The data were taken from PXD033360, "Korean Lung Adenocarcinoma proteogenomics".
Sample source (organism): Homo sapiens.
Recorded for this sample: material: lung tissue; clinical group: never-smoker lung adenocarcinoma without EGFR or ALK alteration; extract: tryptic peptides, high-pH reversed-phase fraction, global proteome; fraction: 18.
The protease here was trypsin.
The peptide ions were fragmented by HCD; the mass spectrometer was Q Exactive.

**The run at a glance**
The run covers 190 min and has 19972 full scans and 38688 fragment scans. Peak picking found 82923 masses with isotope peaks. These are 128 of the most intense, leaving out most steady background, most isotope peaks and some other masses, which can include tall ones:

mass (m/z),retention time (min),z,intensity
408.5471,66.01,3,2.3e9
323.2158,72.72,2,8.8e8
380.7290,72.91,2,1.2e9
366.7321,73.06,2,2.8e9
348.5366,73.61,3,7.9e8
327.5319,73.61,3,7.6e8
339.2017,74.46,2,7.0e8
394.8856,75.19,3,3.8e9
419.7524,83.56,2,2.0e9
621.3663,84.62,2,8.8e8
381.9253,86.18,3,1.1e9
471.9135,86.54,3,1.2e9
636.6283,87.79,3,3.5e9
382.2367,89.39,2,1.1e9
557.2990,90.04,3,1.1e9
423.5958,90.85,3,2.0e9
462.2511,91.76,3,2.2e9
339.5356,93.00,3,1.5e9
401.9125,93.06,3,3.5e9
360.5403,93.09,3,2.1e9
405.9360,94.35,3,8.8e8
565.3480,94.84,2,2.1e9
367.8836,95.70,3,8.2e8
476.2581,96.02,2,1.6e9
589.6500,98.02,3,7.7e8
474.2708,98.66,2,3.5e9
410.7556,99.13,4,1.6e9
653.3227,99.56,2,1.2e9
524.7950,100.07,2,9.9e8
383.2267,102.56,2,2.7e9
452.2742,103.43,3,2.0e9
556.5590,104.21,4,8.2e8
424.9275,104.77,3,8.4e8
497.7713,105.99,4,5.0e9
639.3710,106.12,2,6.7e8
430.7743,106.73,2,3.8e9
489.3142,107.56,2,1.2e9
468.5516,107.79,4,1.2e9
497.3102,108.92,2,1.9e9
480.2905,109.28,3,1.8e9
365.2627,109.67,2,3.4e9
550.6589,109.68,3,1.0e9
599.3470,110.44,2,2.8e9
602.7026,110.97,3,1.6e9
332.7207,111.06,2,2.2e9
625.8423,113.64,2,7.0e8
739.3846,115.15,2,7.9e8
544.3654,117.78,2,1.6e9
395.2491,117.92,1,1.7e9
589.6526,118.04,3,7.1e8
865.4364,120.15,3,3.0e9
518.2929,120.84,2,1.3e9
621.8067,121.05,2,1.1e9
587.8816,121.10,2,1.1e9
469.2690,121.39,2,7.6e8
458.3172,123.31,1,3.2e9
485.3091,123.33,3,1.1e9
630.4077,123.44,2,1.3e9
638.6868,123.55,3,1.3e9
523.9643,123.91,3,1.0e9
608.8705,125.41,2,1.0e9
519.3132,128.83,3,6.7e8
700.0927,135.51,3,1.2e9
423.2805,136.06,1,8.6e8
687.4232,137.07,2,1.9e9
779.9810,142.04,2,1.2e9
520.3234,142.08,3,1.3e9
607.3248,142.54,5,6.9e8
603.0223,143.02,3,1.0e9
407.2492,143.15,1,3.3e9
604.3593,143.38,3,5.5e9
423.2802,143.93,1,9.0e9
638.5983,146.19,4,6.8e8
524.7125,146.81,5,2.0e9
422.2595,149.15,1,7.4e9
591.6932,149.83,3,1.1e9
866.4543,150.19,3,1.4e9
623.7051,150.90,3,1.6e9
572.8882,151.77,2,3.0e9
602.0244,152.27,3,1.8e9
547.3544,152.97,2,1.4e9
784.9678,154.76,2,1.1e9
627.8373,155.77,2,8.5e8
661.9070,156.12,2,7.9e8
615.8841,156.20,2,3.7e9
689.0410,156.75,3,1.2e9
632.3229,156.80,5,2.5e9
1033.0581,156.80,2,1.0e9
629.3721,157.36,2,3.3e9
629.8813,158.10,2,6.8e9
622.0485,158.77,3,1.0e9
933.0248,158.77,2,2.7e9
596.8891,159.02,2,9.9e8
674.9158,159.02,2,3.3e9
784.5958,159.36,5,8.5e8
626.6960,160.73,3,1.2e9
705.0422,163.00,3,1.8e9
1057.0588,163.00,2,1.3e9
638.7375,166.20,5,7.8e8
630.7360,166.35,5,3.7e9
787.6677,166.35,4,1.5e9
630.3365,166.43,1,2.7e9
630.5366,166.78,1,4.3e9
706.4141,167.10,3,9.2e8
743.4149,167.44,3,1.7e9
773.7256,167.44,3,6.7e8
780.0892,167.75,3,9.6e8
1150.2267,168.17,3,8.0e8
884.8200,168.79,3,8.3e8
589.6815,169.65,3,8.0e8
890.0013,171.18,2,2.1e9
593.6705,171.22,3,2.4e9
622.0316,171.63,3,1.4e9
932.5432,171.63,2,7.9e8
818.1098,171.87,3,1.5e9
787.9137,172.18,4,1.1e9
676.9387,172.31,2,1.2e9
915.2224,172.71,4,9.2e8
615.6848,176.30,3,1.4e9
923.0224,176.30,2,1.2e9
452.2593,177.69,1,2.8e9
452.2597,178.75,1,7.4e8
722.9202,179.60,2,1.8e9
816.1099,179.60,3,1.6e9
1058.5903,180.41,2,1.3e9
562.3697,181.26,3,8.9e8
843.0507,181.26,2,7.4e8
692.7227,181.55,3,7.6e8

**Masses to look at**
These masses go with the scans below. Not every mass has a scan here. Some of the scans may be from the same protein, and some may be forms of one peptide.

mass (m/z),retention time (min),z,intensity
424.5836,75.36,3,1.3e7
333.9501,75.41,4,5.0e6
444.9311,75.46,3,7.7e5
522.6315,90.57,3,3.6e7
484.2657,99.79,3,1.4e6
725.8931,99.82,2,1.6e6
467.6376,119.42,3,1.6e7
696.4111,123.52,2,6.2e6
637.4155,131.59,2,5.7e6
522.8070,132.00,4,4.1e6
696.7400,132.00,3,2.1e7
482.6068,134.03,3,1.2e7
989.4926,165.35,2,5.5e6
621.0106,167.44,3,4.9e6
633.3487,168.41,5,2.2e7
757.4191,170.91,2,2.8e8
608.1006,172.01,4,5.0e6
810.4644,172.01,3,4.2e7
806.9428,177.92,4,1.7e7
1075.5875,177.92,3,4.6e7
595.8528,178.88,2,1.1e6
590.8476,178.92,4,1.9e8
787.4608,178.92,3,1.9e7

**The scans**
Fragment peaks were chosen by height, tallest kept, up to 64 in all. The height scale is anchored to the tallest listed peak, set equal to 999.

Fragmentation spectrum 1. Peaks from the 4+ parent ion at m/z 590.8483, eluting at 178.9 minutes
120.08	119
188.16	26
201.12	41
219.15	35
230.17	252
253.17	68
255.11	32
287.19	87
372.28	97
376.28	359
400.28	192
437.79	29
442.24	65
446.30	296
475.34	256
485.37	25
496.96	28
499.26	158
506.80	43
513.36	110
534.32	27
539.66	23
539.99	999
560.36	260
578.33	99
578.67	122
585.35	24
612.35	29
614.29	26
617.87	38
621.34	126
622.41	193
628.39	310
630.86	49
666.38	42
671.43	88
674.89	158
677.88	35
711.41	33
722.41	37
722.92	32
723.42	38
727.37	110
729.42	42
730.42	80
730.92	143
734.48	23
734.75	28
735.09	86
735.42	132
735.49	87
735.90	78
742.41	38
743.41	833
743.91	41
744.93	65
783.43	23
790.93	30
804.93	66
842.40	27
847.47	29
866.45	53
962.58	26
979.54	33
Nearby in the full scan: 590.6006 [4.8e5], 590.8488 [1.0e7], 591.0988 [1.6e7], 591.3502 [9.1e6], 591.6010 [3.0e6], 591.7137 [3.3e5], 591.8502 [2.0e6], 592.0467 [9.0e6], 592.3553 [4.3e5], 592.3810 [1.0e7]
ID: [TMT6plex]-GLLDDLRNDLDRLFVK[TMT6plex] - 0.99
Protein: Cytoskeleton-associated protein 4 (CKAP4, Q07065)
Interpreted peaks:
  120.08 immonium F
  230.17 whole tag
  287.19 b1
  372.28 a2
  376.28 y1
  400.28 b2
  437.79 y5-NH3++
  446.30 y5++
  475.34 y2
  485.37 a3
  499.26 int DLRN
  506.80 b7++
  513.36 b3
  539.99 y11+++
  560.36 y7++
  578.33 y12+++
  578.67 y12+++ iso1
  617.87 y8++
  621.34 b9++
  622.41 y3
  628.39 b4
  666.38 y9-NH3++
  674.89 y9++
  677.88 b10++
  735.49 y4
  743.41 b5
  804.93 b12-NH3++

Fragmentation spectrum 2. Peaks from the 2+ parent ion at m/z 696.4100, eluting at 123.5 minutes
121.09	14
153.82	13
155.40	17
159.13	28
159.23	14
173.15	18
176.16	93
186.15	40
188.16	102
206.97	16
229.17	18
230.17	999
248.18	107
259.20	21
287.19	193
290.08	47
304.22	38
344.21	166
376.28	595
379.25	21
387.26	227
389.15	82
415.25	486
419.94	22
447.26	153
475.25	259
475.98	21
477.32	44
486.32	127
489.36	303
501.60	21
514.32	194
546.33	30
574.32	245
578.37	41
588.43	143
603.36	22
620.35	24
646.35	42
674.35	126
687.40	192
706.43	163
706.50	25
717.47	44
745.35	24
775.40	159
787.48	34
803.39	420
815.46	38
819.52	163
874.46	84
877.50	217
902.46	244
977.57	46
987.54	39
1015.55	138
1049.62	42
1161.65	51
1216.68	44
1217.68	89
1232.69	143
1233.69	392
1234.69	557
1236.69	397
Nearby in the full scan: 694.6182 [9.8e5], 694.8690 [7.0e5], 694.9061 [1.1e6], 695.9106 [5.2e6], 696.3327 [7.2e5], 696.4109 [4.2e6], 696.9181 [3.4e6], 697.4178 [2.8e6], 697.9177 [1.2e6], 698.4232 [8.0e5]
ID: [TMT6plex]-GQVC[Carbamidomethyl]EVLK[TMT6plex] as its M+1 isotope - 0.99
Protein: Unconventional myosin-If (MYO1F, O00160)
Interpreted peaks:
  230.17 whole tag
  259.20 a1
  287.19 b1
  290.08 int C[Carbamidomethyl]E
  376.28 y1
  387.26 a2
  389.15 int VC[Carbamidomethyl]E
  415.25 b2
  486.32 a3
  489.36 y2
  514.32 b3
  588.43 y3
  646.35 a4
  674.35 b4
  687.40 p-NH3++
  717.47 y4
  775.40 a5
  803.39 b5
  874.46 a6
  877.50 y5
  902.46 b6
  987.54 a7
  1015.55 b7

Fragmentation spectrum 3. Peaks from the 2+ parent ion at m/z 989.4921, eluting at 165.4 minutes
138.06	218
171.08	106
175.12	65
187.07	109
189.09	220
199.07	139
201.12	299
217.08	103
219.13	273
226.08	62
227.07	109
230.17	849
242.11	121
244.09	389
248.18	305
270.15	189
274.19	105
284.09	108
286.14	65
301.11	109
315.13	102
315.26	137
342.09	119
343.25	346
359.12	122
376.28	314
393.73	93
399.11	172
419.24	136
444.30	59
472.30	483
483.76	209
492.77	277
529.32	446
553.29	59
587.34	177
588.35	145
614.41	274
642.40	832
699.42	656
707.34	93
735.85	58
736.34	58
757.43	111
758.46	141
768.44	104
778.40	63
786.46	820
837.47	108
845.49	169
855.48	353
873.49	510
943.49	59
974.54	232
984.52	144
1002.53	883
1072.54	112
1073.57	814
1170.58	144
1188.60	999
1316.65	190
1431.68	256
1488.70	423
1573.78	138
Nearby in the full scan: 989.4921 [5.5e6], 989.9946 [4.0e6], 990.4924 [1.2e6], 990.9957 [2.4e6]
ID: [TMT6plex]-LEGLGSSEADQDGLASTV - 0.99
Protein: Cytoskeleton-associated protein 4 (CKAP4, Q07065)
Interpreted peaks:
  171.08 int ST-H2O
  187.07 int EG
  189.09 int ST
  199.07 int SE-H2O
  201.12 y2-H2O
  217.08 int SE
  219.13 y2
  230.17 whole tag
  244.09 int DQ
  286.14 int DGL
  301.11 int QDG
  315.13 int ADQ
  315.26 a1
  343.25 b1
  359.12 int DQD
  444.30 a2
  472.30 b2
  529.32 b3
  614.41 a4
  642.40 b4
  699.42 b5
  758.46 a6
  768.44 b6-H2O
  786.46 b6
  845.49 a7
  855.48 b7-H2O
  873.49 b7
  974.54 a8
  984.52 b8-H2O
  1002.53 b8
  1073.57 b9
  1170.58 b10-H2O
  1188.60 b10
  1316.65 b11
  1431.68 b12
  1488.70 b13

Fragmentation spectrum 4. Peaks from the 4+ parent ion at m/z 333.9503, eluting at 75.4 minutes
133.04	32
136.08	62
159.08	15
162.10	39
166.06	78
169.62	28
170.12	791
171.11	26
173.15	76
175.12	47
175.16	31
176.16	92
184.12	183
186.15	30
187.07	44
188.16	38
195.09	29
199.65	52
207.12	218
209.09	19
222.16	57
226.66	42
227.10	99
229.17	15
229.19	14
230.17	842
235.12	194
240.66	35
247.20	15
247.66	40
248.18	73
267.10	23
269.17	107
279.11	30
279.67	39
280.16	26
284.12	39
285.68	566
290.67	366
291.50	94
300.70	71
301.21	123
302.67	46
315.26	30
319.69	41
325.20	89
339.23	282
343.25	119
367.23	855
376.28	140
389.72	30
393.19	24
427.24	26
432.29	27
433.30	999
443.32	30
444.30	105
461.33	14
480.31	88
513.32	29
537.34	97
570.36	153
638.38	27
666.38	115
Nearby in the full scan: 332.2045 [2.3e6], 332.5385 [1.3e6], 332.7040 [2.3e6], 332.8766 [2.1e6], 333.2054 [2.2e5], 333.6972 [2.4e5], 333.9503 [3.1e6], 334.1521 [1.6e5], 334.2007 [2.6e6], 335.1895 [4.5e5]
ID: [TMT6plex]-HLGEPHGK[TMT6plex] - 0.99
Protein: Elongin-A (ELOA, Q14241)
Interpreted peaks:
  159.08 int GE-CO
  171.11 int LG
  184.12 b1++
  187.07 int GE
  195.09 int HG
  207.12 int PH-CO
  209.09 int EP-H2O
  227.10 int EP
  230.17 whole tag
  235.12 int PH
  240.66 b2++
  269.17 b3++
  284.12 int GEP
  285.68 y3++
  339.23 a1
  367.23 b1
  376.28 y1
  389.72 y5-H2O++
  427.24 y6++
  433.30 y2
  480.31 b2
  537.34 b3
  570.36 y3
  638.38 a4
  666.38 b4

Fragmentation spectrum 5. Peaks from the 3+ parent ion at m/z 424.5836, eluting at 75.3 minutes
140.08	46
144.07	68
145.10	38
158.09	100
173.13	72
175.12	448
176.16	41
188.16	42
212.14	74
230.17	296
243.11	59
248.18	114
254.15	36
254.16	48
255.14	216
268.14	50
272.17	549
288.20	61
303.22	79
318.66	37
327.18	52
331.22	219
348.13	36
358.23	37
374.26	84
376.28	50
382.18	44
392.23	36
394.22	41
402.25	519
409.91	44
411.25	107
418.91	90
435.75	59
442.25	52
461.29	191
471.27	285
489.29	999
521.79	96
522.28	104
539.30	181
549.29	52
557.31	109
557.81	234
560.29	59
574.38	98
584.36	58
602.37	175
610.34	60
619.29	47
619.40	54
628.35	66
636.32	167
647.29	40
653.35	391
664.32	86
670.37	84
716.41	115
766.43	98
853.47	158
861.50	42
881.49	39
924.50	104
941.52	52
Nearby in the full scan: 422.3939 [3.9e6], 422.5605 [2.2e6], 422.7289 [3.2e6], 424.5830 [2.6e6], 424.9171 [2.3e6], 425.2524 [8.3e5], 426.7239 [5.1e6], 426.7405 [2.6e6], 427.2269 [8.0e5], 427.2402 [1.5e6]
ID: [TMT6plex]-TASLNQRPR - 0.99
Protein: Abl interactor 1 (ABI1, Q8IZP0)
Interpreted peaks:
  158.09 y1-NH3
  175.12 y1
  230.17 whole tag
  243.11 int NQ
  254.16 y2-H2O
  255.14 y2-NH3
  272.17 y2
  303.22 a1
  327.18 y5-NH3++
  331.22 b1
  374.26 a2
  392.23 y6++
  402.25 b2
  411.25 y3-NH3
  418.91 p-NH3+++
  435.75 y7++
  461.29 a3
  489.29 b3
  539.30 y4-NH3
  574.38 a4
  584.36 b4-H2O
  602.37 b4
  653.35 y5-NH3
  670.37 y5
  716.41 b5
  766.43 y6-NH3
  853.47 y7-NH3
  924.50 y8-NH3
  941.52 y8

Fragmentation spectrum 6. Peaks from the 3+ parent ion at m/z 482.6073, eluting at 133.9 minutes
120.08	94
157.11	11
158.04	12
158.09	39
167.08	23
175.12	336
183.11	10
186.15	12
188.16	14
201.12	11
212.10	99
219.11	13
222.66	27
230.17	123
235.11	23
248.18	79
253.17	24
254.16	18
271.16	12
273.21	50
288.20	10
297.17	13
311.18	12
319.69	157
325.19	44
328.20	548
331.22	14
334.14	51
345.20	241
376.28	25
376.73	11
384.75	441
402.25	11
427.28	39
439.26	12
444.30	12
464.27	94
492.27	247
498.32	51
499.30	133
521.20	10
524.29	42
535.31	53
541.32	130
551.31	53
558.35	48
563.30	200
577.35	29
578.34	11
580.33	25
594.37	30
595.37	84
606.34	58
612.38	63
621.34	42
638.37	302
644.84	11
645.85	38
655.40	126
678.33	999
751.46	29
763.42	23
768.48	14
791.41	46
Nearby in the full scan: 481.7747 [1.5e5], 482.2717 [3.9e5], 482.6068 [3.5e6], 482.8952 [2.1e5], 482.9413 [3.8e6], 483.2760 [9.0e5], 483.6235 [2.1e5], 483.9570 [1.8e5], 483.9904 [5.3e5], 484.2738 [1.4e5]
ID: [TMT6plex]-DFADIPNLRR - 0.99
Protein: Mimecan (OGN, P20774)
Interpreted peaks:
  120.08 immonium F
  157.11 y1-H2O
  158.09 y1-NH3
  175.12 y1
  212.10 int PN
  219.11 int FA
  222.66 y3++
  230.17 whole tag
  271.16 y4-NH3++
  319.69 y5-NH3++
  325.19 int IPN
  328.20 y5++
  331.22 y2
  334.14 int FAD
  345.20 b1
  384.75 y6++
  427.28 y3-NH3
  444.30 y3
  464.27 a2
  492.27 b2
  535.31 a3
  541.32 y4-NH3
  551.31 y9++
  558.35 y4
  563.30 b3
  638.37 y5-NH3
  655.40 y5
  678.33 b4
  751.46 y6-NH3
  763.42 a5
  768.48 y6
  791.41 b5

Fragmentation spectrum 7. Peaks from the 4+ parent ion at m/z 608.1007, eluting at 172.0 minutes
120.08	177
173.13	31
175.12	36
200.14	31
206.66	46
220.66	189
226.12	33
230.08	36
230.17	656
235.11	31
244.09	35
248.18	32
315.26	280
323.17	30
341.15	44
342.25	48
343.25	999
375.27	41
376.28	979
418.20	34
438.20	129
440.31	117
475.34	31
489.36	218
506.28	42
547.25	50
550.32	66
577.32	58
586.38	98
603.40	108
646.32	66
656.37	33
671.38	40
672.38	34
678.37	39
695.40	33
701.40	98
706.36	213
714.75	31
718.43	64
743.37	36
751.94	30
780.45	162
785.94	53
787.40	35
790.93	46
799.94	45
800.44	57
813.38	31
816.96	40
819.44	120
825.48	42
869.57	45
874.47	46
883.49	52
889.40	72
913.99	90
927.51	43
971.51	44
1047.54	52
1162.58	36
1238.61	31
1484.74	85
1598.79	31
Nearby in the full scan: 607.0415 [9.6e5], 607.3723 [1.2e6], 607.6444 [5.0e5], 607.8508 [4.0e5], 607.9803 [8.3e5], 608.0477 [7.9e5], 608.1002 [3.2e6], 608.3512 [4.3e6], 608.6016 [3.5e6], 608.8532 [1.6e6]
ID: [TMT6plex]-LPPQDFLDRLSSLDNLK[TMT6plex] - 0.99
Protein: Cytoskeleton-associated protein 4 (CKAP4, Q07065)
Interpreted peaks:
  120.08 immonium F
  226.12 int PQ
  230.08 int DN
  230.17 whole tag
  244.09 int QD
  315.26 a1
  323.17 int PPQ
  341.15 int PQD
  343.25 b1
  376.28 y1
  438.20 int PPQD
  440.31 b2
  489.36 y2
  586.38 y3-NH3
  603.40 y3
  656.37 b9++
  695.40 y10++
  701.40 y4-NH3
  718.43 y4
  751.94 y11++
  780.45 b5
  790.93 b12-H2O++
  799.94 b12++
  800.44 b12++ iso1
  816.96 y12-NH3++
  825.48 y12++
  874.47 y13-NH3++
  913.99 b14++
  927.51 b6

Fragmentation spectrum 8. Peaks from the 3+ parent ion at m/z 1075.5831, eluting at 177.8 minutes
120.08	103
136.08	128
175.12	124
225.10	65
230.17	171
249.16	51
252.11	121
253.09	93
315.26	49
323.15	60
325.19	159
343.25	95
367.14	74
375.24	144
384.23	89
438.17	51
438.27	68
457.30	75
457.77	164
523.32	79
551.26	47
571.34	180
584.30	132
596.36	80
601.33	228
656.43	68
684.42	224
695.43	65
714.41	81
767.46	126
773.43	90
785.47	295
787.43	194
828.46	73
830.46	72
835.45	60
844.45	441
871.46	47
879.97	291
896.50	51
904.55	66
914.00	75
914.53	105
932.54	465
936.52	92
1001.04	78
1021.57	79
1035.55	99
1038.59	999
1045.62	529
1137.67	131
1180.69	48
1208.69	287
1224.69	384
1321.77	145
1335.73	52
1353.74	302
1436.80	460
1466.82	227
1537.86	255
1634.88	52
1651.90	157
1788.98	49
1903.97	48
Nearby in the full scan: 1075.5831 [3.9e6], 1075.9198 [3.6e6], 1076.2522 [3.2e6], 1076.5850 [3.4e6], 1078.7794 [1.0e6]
ID: [TMT6plex]-LNNLTFLYLDHNALESVPLNLPESLR - 0.90
Protein: Mimecan (OGN, P20774)
Interpreted peaks:
  120.08 immonium F
  136.08 immonium Y
  175.12 y1
  225.10 int DH-CO
  230.17 whole tag
  252.11 int HN
  253.09 int DH
  315.26 a1
  323.15 int HNA
  325.19 int PLN
  343.25 b1
  367.14 int DHN
  375.24 y3
  438.17 int DHNA
  438.27 int PLNL
  457.30 b2
  571.34 b3
  584.30 y5-NH3
  601.33 y5
  656.43 a4
  684.42 b4
  714.41 y6
  767.46 b5-H2O
  785.47 b5
  787.43 b11++
  828.46 y7
  835.45 b12-H2O++
  844.45 b12++
  871.46 b13-NH3++
  879.97 b13++
  904.55 a6
  914.53 b6-H2O
  932.54 b6
  936.52 b14++
  1001.04 b15++
  1021.57 y9-NH3
  1035.55 b16-H2O++
  1038.59 y9
  1045.62 b7
  1137.67 y10
  1180.69 a8
  1208.69 b8
  1224.69 y11
  1321.77 b9
  1335.73 y12-H2O
  1353.74 y12
  1436.80 b10
  1466.82 y13
  1537.86 y14
  1634.88 y15-NH3
  1651.90 y15
  1903.97 y17

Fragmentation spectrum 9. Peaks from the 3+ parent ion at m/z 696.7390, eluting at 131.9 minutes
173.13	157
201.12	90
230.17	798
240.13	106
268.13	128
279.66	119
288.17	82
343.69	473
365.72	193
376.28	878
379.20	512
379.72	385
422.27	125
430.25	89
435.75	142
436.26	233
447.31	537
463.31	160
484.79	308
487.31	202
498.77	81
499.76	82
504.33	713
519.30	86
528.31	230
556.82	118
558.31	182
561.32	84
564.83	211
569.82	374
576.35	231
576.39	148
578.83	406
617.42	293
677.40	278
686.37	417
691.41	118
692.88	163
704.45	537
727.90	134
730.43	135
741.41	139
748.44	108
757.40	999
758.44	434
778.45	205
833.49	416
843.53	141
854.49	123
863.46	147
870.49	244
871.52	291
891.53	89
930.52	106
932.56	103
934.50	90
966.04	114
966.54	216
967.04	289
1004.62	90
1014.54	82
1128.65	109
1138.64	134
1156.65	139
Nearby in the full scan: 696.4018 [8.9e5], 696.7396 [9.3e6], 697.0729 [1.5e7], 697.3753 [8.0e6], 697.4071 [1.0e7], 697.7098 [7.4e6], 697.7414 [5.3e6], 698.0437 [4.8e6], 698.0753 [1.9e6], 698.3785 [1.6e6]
ID: [TMT6plex]-RSVGELPSTVESLQK[TMT6plex] - 0.99
Protein: Cytoskeleton-associated protein 4 (CKAP4, Q07065)
Interpreted peaks:
  173.13 int TV-CO
  201.12 int TV
  230.17 whole tag
  376.28 y1
  379.72 b5++
  436.26 b6++
  484.79 b7++
  487.31 y2-NH3
  504.33 y2
  519.30 b8-H2O++
  528.31 b8++
  569.82 b9-H2O++
  578.83 b9++
  617.42 y3
  692.88 b11++
  704.45 y4
  741.41 b5-NH3
  758.44 b5
  833.49 y5
  854.49 b6-NH3
  871.52 b6
  932.56 y6
  1128.65 a9
  1138.64 b9-H2O
  1156.65 b9
Likely interfering peptide: [TMT6plex]-EAQQALGSAAADATEAK[TMT6plex], charge 3, m/z 697.38; its peaks: b2 430.25, y2 447.31, b3 558.31, y3 576.35, y4 677.40, b4 686.37, y5 748.44, b5 757.40, y6 863.46, b6 870.49, y7 934.50, b8 1014.54

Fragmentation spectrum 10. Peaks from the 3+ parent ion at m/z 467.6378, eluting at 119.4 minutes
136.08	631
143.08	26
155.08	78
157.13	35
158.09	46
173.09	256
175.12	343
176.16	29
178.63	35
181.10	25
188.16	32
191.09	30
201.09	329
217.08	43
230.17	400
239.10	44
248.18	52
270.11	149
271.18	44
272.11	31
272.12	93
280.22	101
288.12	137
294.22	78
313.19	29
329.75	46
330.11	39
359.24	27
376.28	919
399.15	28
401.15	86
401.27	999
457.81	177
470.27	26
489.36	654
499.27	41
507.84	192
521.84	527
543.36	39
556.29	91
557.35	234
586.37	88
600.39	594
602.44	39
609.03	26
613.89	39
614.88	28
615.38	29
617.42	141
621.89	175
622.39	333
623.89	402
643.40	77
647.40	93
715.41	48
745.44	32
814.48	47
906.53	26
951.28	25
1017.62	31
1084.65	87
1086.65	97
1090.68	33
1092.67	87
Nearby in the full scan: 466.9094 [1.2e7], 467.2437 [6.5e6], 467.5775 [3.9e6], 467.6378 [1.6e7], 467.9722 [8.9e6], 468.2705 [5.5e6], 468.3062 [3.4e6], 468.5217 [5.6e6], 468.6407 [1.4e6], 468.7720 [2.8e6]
ID: [TMT6plex]-K[TMT6plex]VDIQALR - 0.99
Protein: Unconventional myosin-If (MYO1F, O00160)
Interpreted peaks:
  158.09 y1-NH3
  175.12 y1
  230.17 whole tag
  271.18 y2-NH3
  294.22 b1++
  313.19 int IQA
  359.24 y3
  401.27 b3++
  457.81 b4++
  470.27 y4-NH3
  521.84 b5++
  557.35 b6++
  600.39 y5
  715.41 y6
  814.48 y7

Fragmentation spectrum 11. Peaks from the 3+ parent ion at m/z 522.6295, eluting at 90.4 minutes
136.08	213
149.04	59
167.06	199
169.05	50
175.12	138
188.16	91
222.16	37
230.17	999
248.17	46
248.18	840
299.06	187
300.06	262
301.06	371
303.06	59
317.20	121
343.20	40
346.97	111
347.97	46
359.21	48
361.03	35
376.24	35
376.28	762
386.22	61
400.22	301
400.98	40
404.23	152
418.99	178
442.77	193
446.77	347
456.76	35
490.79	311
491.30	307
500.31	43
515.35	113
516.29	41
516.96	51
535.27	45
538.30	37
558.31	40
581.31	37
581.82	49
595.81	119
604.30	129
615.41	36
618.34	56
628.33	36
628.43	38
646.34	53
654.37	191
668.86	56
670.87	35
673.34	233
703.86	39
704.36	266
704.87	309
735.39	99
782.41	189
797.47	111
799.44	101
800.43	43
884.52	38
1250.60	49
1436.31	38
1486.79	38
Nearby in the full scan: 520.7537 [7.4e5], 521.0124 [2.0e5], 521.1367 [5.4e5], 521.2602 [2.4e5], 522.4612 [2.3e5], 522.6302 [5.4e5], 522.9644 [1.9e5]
ID: [TMT6plex]-RNQGNLYDK[TMT6plex] - 0.99
Protein: Dolichyl-diphosphooligosaccharide--protein glycosyltransferase subunit STT3B (STT3B, Q8TCJ2)
Interpreted peaks:
  136.08 immonium Y
  230.17 whole tag
  343.20 b4++
  376.28 y1
  400.22 b5++
  456.76 b6++
  491.30 y2
  500.31 b2
  516.96 p-NH3+++
  538.30 b7++
  595.81 b8++
  654.37 y3
  782.41 b5-NH3
  799.44 b5

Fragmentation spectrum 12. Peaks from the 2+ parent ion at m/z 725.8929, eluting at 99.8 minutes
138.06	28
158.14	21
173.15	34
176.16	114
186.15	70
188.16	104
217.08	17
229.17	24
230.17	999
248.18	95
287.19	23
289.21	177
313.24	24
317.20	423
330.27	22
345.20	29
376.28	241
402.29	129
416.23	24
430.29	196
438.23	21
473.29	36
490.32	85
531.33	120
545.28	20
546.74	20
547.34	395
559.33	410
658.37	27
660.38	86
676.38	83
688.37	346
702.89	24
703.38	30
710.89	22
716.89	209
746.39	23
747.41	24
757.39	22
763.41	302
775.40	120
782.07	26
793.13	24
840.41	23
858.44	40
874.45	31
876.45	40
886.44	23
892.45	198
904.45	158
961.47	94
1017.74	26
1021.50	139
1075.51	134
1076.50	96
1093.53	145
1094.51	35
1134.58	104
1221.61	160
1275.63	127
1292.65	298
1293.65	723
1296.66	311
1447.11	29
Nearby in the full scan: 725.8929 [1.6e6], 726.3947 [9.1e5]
ID: [TMT6plex]-SLEESEGNK[TMT6plex] - 0.99
Protein: Cytoskeleton-associated protein 4 (CKAP4, Q07065)
Interpreted peaks:
  217.08 int ES
  230.17 whole tag
  289.21 a1
  317.20 b1
  376.28 y1
  402.29 a2
  430.29 b2
  473.29 y2-NH3
  490.32 y2
  531.33 a3
  547.34 y3
  559.33 b3
  658.37 y4-H2O
  660.38 a4
  676.38 y4
  688.37 b4
  716.89 p-H2O++
  746.39 y5-NH3
  747.41 a5
  757.39 b5-H2O
  763.41 y5
  775.40 b5
  874.45 y6-H2O
  876.45 a6
  886.44 b6-H2O
  892.45 y6
  904.45 b6
  961.47 b7
  1021.50 y7
  1075.51 b8
  1134.58 y8

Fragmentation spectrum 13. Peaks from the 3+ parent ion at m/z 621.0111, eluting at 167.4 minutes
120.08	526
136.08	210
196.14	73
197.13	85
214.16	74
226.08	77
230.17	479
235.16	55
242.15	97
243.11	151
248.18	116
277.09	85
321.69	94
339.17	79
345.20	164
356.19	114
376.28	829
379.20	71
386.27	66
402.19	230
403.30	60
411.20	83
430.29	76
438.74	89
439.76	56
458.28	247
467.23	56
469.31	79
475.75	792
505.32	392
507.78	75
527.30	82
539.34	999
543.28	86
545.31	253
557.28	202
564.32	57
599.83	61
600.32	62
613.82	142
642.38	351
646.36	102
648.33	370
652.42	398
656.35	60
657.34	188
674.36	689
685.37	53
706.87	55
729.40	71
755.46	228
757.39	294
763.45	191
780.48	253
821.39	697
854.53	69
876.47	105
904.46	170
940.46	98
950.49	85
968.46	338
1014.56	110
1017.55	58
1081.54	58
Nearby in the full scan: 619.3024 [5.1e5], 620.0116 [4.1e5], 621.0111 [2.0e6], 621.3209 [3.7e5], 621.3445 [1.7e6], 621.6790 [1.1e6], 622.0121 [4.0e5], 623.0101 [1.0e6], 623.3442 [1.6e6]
ID: [TMT6plex]-DISEM[Oxidation]FLQIYK[TMT6plex] - 0.99
Protein: Mucin-1 (MUC1, P15941)
Interpreted peaks:
  120.08 immonium F
  136.08 immonium Y
  214.16 int LQ-CO
  230.17 whole tag
  242.15 int LQ
  277.09 int EM[Oxidation]
  345.20 b1
  376.28 y1
  430.29 a2
  458.28 b2
  527.30 b3-H2O
  539.34 y2
  545.31 b3
  646.36 a4
  652.42 y3
  656.35 b4-H2O
  674.36 b4
  757.39 b5-CH4SO
  763.45 y4-NH3
  780.48 y4
  821.39 b5
  904.46 b6-CH4SO
  940.46 a6
  968.46 b6
  1017.55 b7-CH4SO
  1081.54 b7

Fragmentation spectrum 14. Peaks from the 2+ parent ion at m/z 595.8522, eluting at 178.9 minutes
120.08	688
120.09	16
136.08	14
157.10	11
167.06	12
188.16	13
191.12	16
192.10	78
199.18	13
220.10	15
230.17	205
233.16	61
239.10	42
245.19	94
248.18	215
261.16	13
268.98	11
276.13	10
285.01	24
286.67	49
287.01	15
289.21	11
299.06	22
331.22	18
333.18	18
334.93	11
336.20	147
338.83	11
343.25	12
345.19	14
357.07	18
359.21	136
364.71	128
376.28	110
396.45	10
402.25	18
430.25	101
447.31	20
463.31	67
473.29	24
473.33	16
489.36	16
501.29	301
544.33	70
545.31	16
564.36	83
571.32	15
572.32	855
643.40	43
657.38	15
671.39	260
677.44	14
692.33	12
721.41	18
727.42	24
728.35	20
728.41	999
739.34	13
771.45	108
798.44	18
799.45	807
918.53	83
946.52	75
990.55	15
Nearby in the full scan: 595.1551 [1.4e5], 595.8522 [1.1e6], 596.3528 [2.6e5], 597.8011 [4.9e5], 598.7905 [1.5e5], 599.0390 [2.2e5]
ID: [TMT6plex]-EAAAVGAFLI - 0.99
Protein: Methionine adenosyltransferase 2 subunit beta (MAT2B, Q9NZL9)
Interpreted peaks:
  120.08 immonium F
  157.10 int VG
  230.17 whole tag
  233.16 int FL-CO
  245.19 y2
  261.16 int FL
  276.13 int GAF
  331.22 a1
  359.21 b1
  402.25 a2
  430.25 b2
  473.29 a3
  501.29 b3
  544.33 a4
  572.32 b4
  643.40 a5
  671.39 b5
  728.41 b6
  771.45 a7
  799.45 b7
  918.53 a8
  946.52 b8

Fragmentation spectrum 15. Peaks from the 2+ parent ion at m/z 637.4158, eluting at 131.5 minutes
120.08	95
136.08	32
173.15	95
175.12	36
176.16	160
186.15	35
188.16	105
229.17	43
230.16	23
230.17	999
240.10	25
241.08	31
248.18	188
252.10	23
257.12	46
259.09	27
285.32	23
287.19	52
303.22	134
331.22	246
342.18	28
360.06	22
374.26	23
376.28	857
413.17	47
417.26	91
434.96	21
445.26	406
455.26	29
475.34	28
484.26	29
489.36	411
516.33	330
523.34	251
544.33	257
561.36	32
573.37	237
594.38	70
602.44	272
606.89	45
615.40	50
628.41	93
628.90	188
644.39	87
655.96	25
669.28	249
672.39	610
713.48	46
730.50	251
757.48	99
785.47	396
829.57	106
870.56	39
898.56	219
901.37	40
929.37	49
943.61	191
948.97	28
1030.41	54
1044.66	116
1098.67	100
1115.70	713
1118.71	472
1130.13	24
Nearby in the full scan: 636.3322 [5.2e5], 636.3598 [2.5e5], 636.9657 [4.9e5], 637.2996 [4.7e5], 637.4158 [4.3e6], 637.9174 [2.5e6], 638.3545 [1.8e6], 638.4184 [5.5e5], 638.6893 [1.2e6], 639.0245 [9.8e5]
ID: [TMT6plex]-TNVQLLK[TMT6plex] - 0.99
Protein: C-type lectin domain family 4 member K (CD207, Q9UJ71)
Interpreted peaks:
  230.17 whole tag
  303.22 a1
  331.22 b1
  342.18 int NVQ
  376.28 y1
  417.26 a2
  445.26 b2
  455.26 int NVQL
  489.36 y2
  516.33 a3
  544.33 b3
  602.44 y3
  628.41 p-H2O++
  628.90 p-NH3++
  644.39 a4
  672.39 b4
  713.48 y4-NH3
  730.50 y4
  757.48 a5
  785.47 b5
  829.57 y5
  870.56 a6
  898.56 b6
  943.61 y6

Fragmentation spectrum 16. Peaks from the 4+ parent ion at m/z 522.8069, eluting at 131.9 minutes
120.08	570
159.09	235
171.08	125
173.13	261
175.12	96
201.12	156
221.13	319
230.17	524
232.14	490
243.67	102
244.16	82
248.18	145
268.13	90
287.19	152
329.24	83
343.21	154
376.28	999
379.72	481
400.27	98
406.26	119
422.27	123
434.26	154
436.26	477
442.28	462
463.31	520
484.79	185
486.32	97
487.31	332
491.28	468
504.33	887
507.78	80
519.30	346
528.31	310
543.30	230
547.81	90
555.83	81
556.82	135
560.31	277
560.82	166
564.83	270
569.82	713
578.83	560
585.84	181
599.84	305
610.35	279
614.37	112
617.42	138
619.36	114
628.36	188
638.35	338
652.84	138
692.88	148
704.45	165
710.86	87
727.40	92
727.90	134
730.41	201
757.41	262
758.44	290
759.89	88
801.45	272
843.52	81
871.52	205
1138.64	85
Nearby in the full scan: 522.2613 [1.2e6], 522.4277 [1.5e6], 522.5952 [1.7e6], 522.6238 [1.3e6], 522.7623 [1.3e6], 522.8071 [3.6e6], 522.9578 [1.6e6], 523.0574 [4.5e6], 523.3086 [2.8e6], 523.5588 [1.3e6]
The same neutral mass as scan 9, in a different charge state and at about the same time. The peaks in common include scan 9's b7++, b8++, b9++, b11++, y1, y2, y3 and y4.
ID: [TMT6plex]-RSVGELPSTVESLQK[TMT6plex] - 0.99
Protein: Cytoskeleton-associated protein 4 (CKAP4, Q07065)
Interpreted peaks:
  173.13 int TV-CO
  201.12 int TV
  230.17 whole tag
  244.16 y2-NH3++
  376.28 y1
  379.72 b5++
  436.26 b6++
  484.79 b7++
  486.32 y2-H2O
  487.31 y2-NH3
  504.33 y2
  519.30 b8-H2O++
  528.31 b8++
  560.82 y8++
  569.82 b9-H2O++
  578.83 b9++
  617.42 y3
  619.36 b10-H2O++
  628.36 b10++
  692.88 b11++
  704.45 y4
  727.40 b12-H2O++
  727.90 b12-H2O++ iso1
  730.41 y11++
  758.44 b5
  843.52 a6
  871.52 b6
  1138.64 b9-H2O

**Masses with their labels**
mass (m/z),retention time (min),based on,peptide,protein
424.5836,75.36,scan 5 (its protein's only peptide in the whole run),[TMT6plex]-TASLNQRPR,ABI1 (rests on one peptide)
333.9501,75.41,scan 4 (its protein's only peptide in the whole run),[TMT6plex]-HLGEPHGK[TMT6plex],ELOA (rests on one peptide)
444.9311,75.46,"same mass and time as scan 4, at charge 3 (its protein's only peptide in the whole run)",[TMT6plex]-HLGEPHGK[TMT6plex],ELOA (rests on one peptide)
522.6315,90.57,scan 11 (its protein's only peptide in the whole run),[TMT6plex]-RNQGNLYDK[TMT6plex],STT3B (rests on one peptide)
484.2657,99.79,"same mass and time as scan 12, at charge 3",[TMT6plex]-SLEESEGNK[TMT6plex],CKAP4
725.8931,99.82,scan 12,[TMT6plex]-SLEESEGNK[TMT6plex],CKAP4
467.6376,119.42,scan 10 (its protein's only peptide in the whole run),[TMT6plex]-K[TMT6plex]VDIQALR,MYO1F (rests on one peptide)
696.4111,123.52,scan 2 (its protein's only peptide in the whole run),[TMT6plex]-GQVC[Carbamidomethyl]EVLK[TMT6plex] as its M+1 isotope,MYO1F (rests on one peptide)
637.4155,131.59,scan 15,[TMT6plex]-TNVQLLK[TMT6plex],CD207
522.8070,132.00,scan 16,[TMT6plex]-RSVGELPSTVESLQK[TMT6plex],CKAP4
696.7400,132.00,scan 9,[TMT6plex]-RSVGELPSTVESLQK[TMT6plex],CKAP4
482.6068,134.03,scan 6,[TMT6plex]-DFADIPNLRR,OGN
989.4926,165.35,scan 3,[TMT6plex]-LEGLGSSEADQDGLASTV,CKAP4
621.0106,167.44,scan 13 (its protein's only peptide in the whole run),[TMT6plex]-DISEM[Oxidation]FLQIYK[TMT6plex],MUC1 (rests on one peptide)
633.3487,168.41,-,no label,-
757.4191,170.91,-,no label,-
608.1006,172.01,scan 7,[TMT6plex]-LPPQDFLDRLSSLDNLK[TMT6plex],CKAP4
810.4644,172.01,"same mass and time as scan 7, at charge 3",[TMT6plex]-LPPQDFLDRLSSLDNLK[TMT6plex],CKAP4
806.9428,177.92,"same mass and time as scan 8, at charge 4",[TMT6plex]-LNNLTFLYLDHNALESVPLNLPESLR,OGN
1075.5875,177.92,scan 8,[TMT6plex]-LNNLTFLYLDHNALESVPLNLPESLR,OGN
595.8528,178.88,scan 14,[TMT6plex]-EAAAVGAFLI,MAT2B
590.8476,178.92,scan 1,[TMT6plex]-GLLDDLRNDLDRLFVK[TMT6plex],CKAP4
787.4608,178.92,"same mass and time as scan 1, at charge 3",[TMT6plex]-GLLDDLRNDLDRLFVK[TMT6plex],CKAP4

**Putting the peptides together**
- Scans 1, 3, 7, 9, 12 and 16: 5 peptides of Cytoskeleton-associated protein 4 (CKAP4, Q07065). These scans cover residues 275-283, 455-472, 491-505, 524-540 and 579-594 of its 602 residues.
- Scans 2 and 10: 2 peptides of Unconventional myosin-If (MYO1F, O00160). These scans cover residues 804-811 and 813-820 of its 1098 residues.
- Scans 6 and 8: 2 peptides of Mimecan (OGN, P20774). These scans cover residues 138-147 and 212-237 of its 298 residues.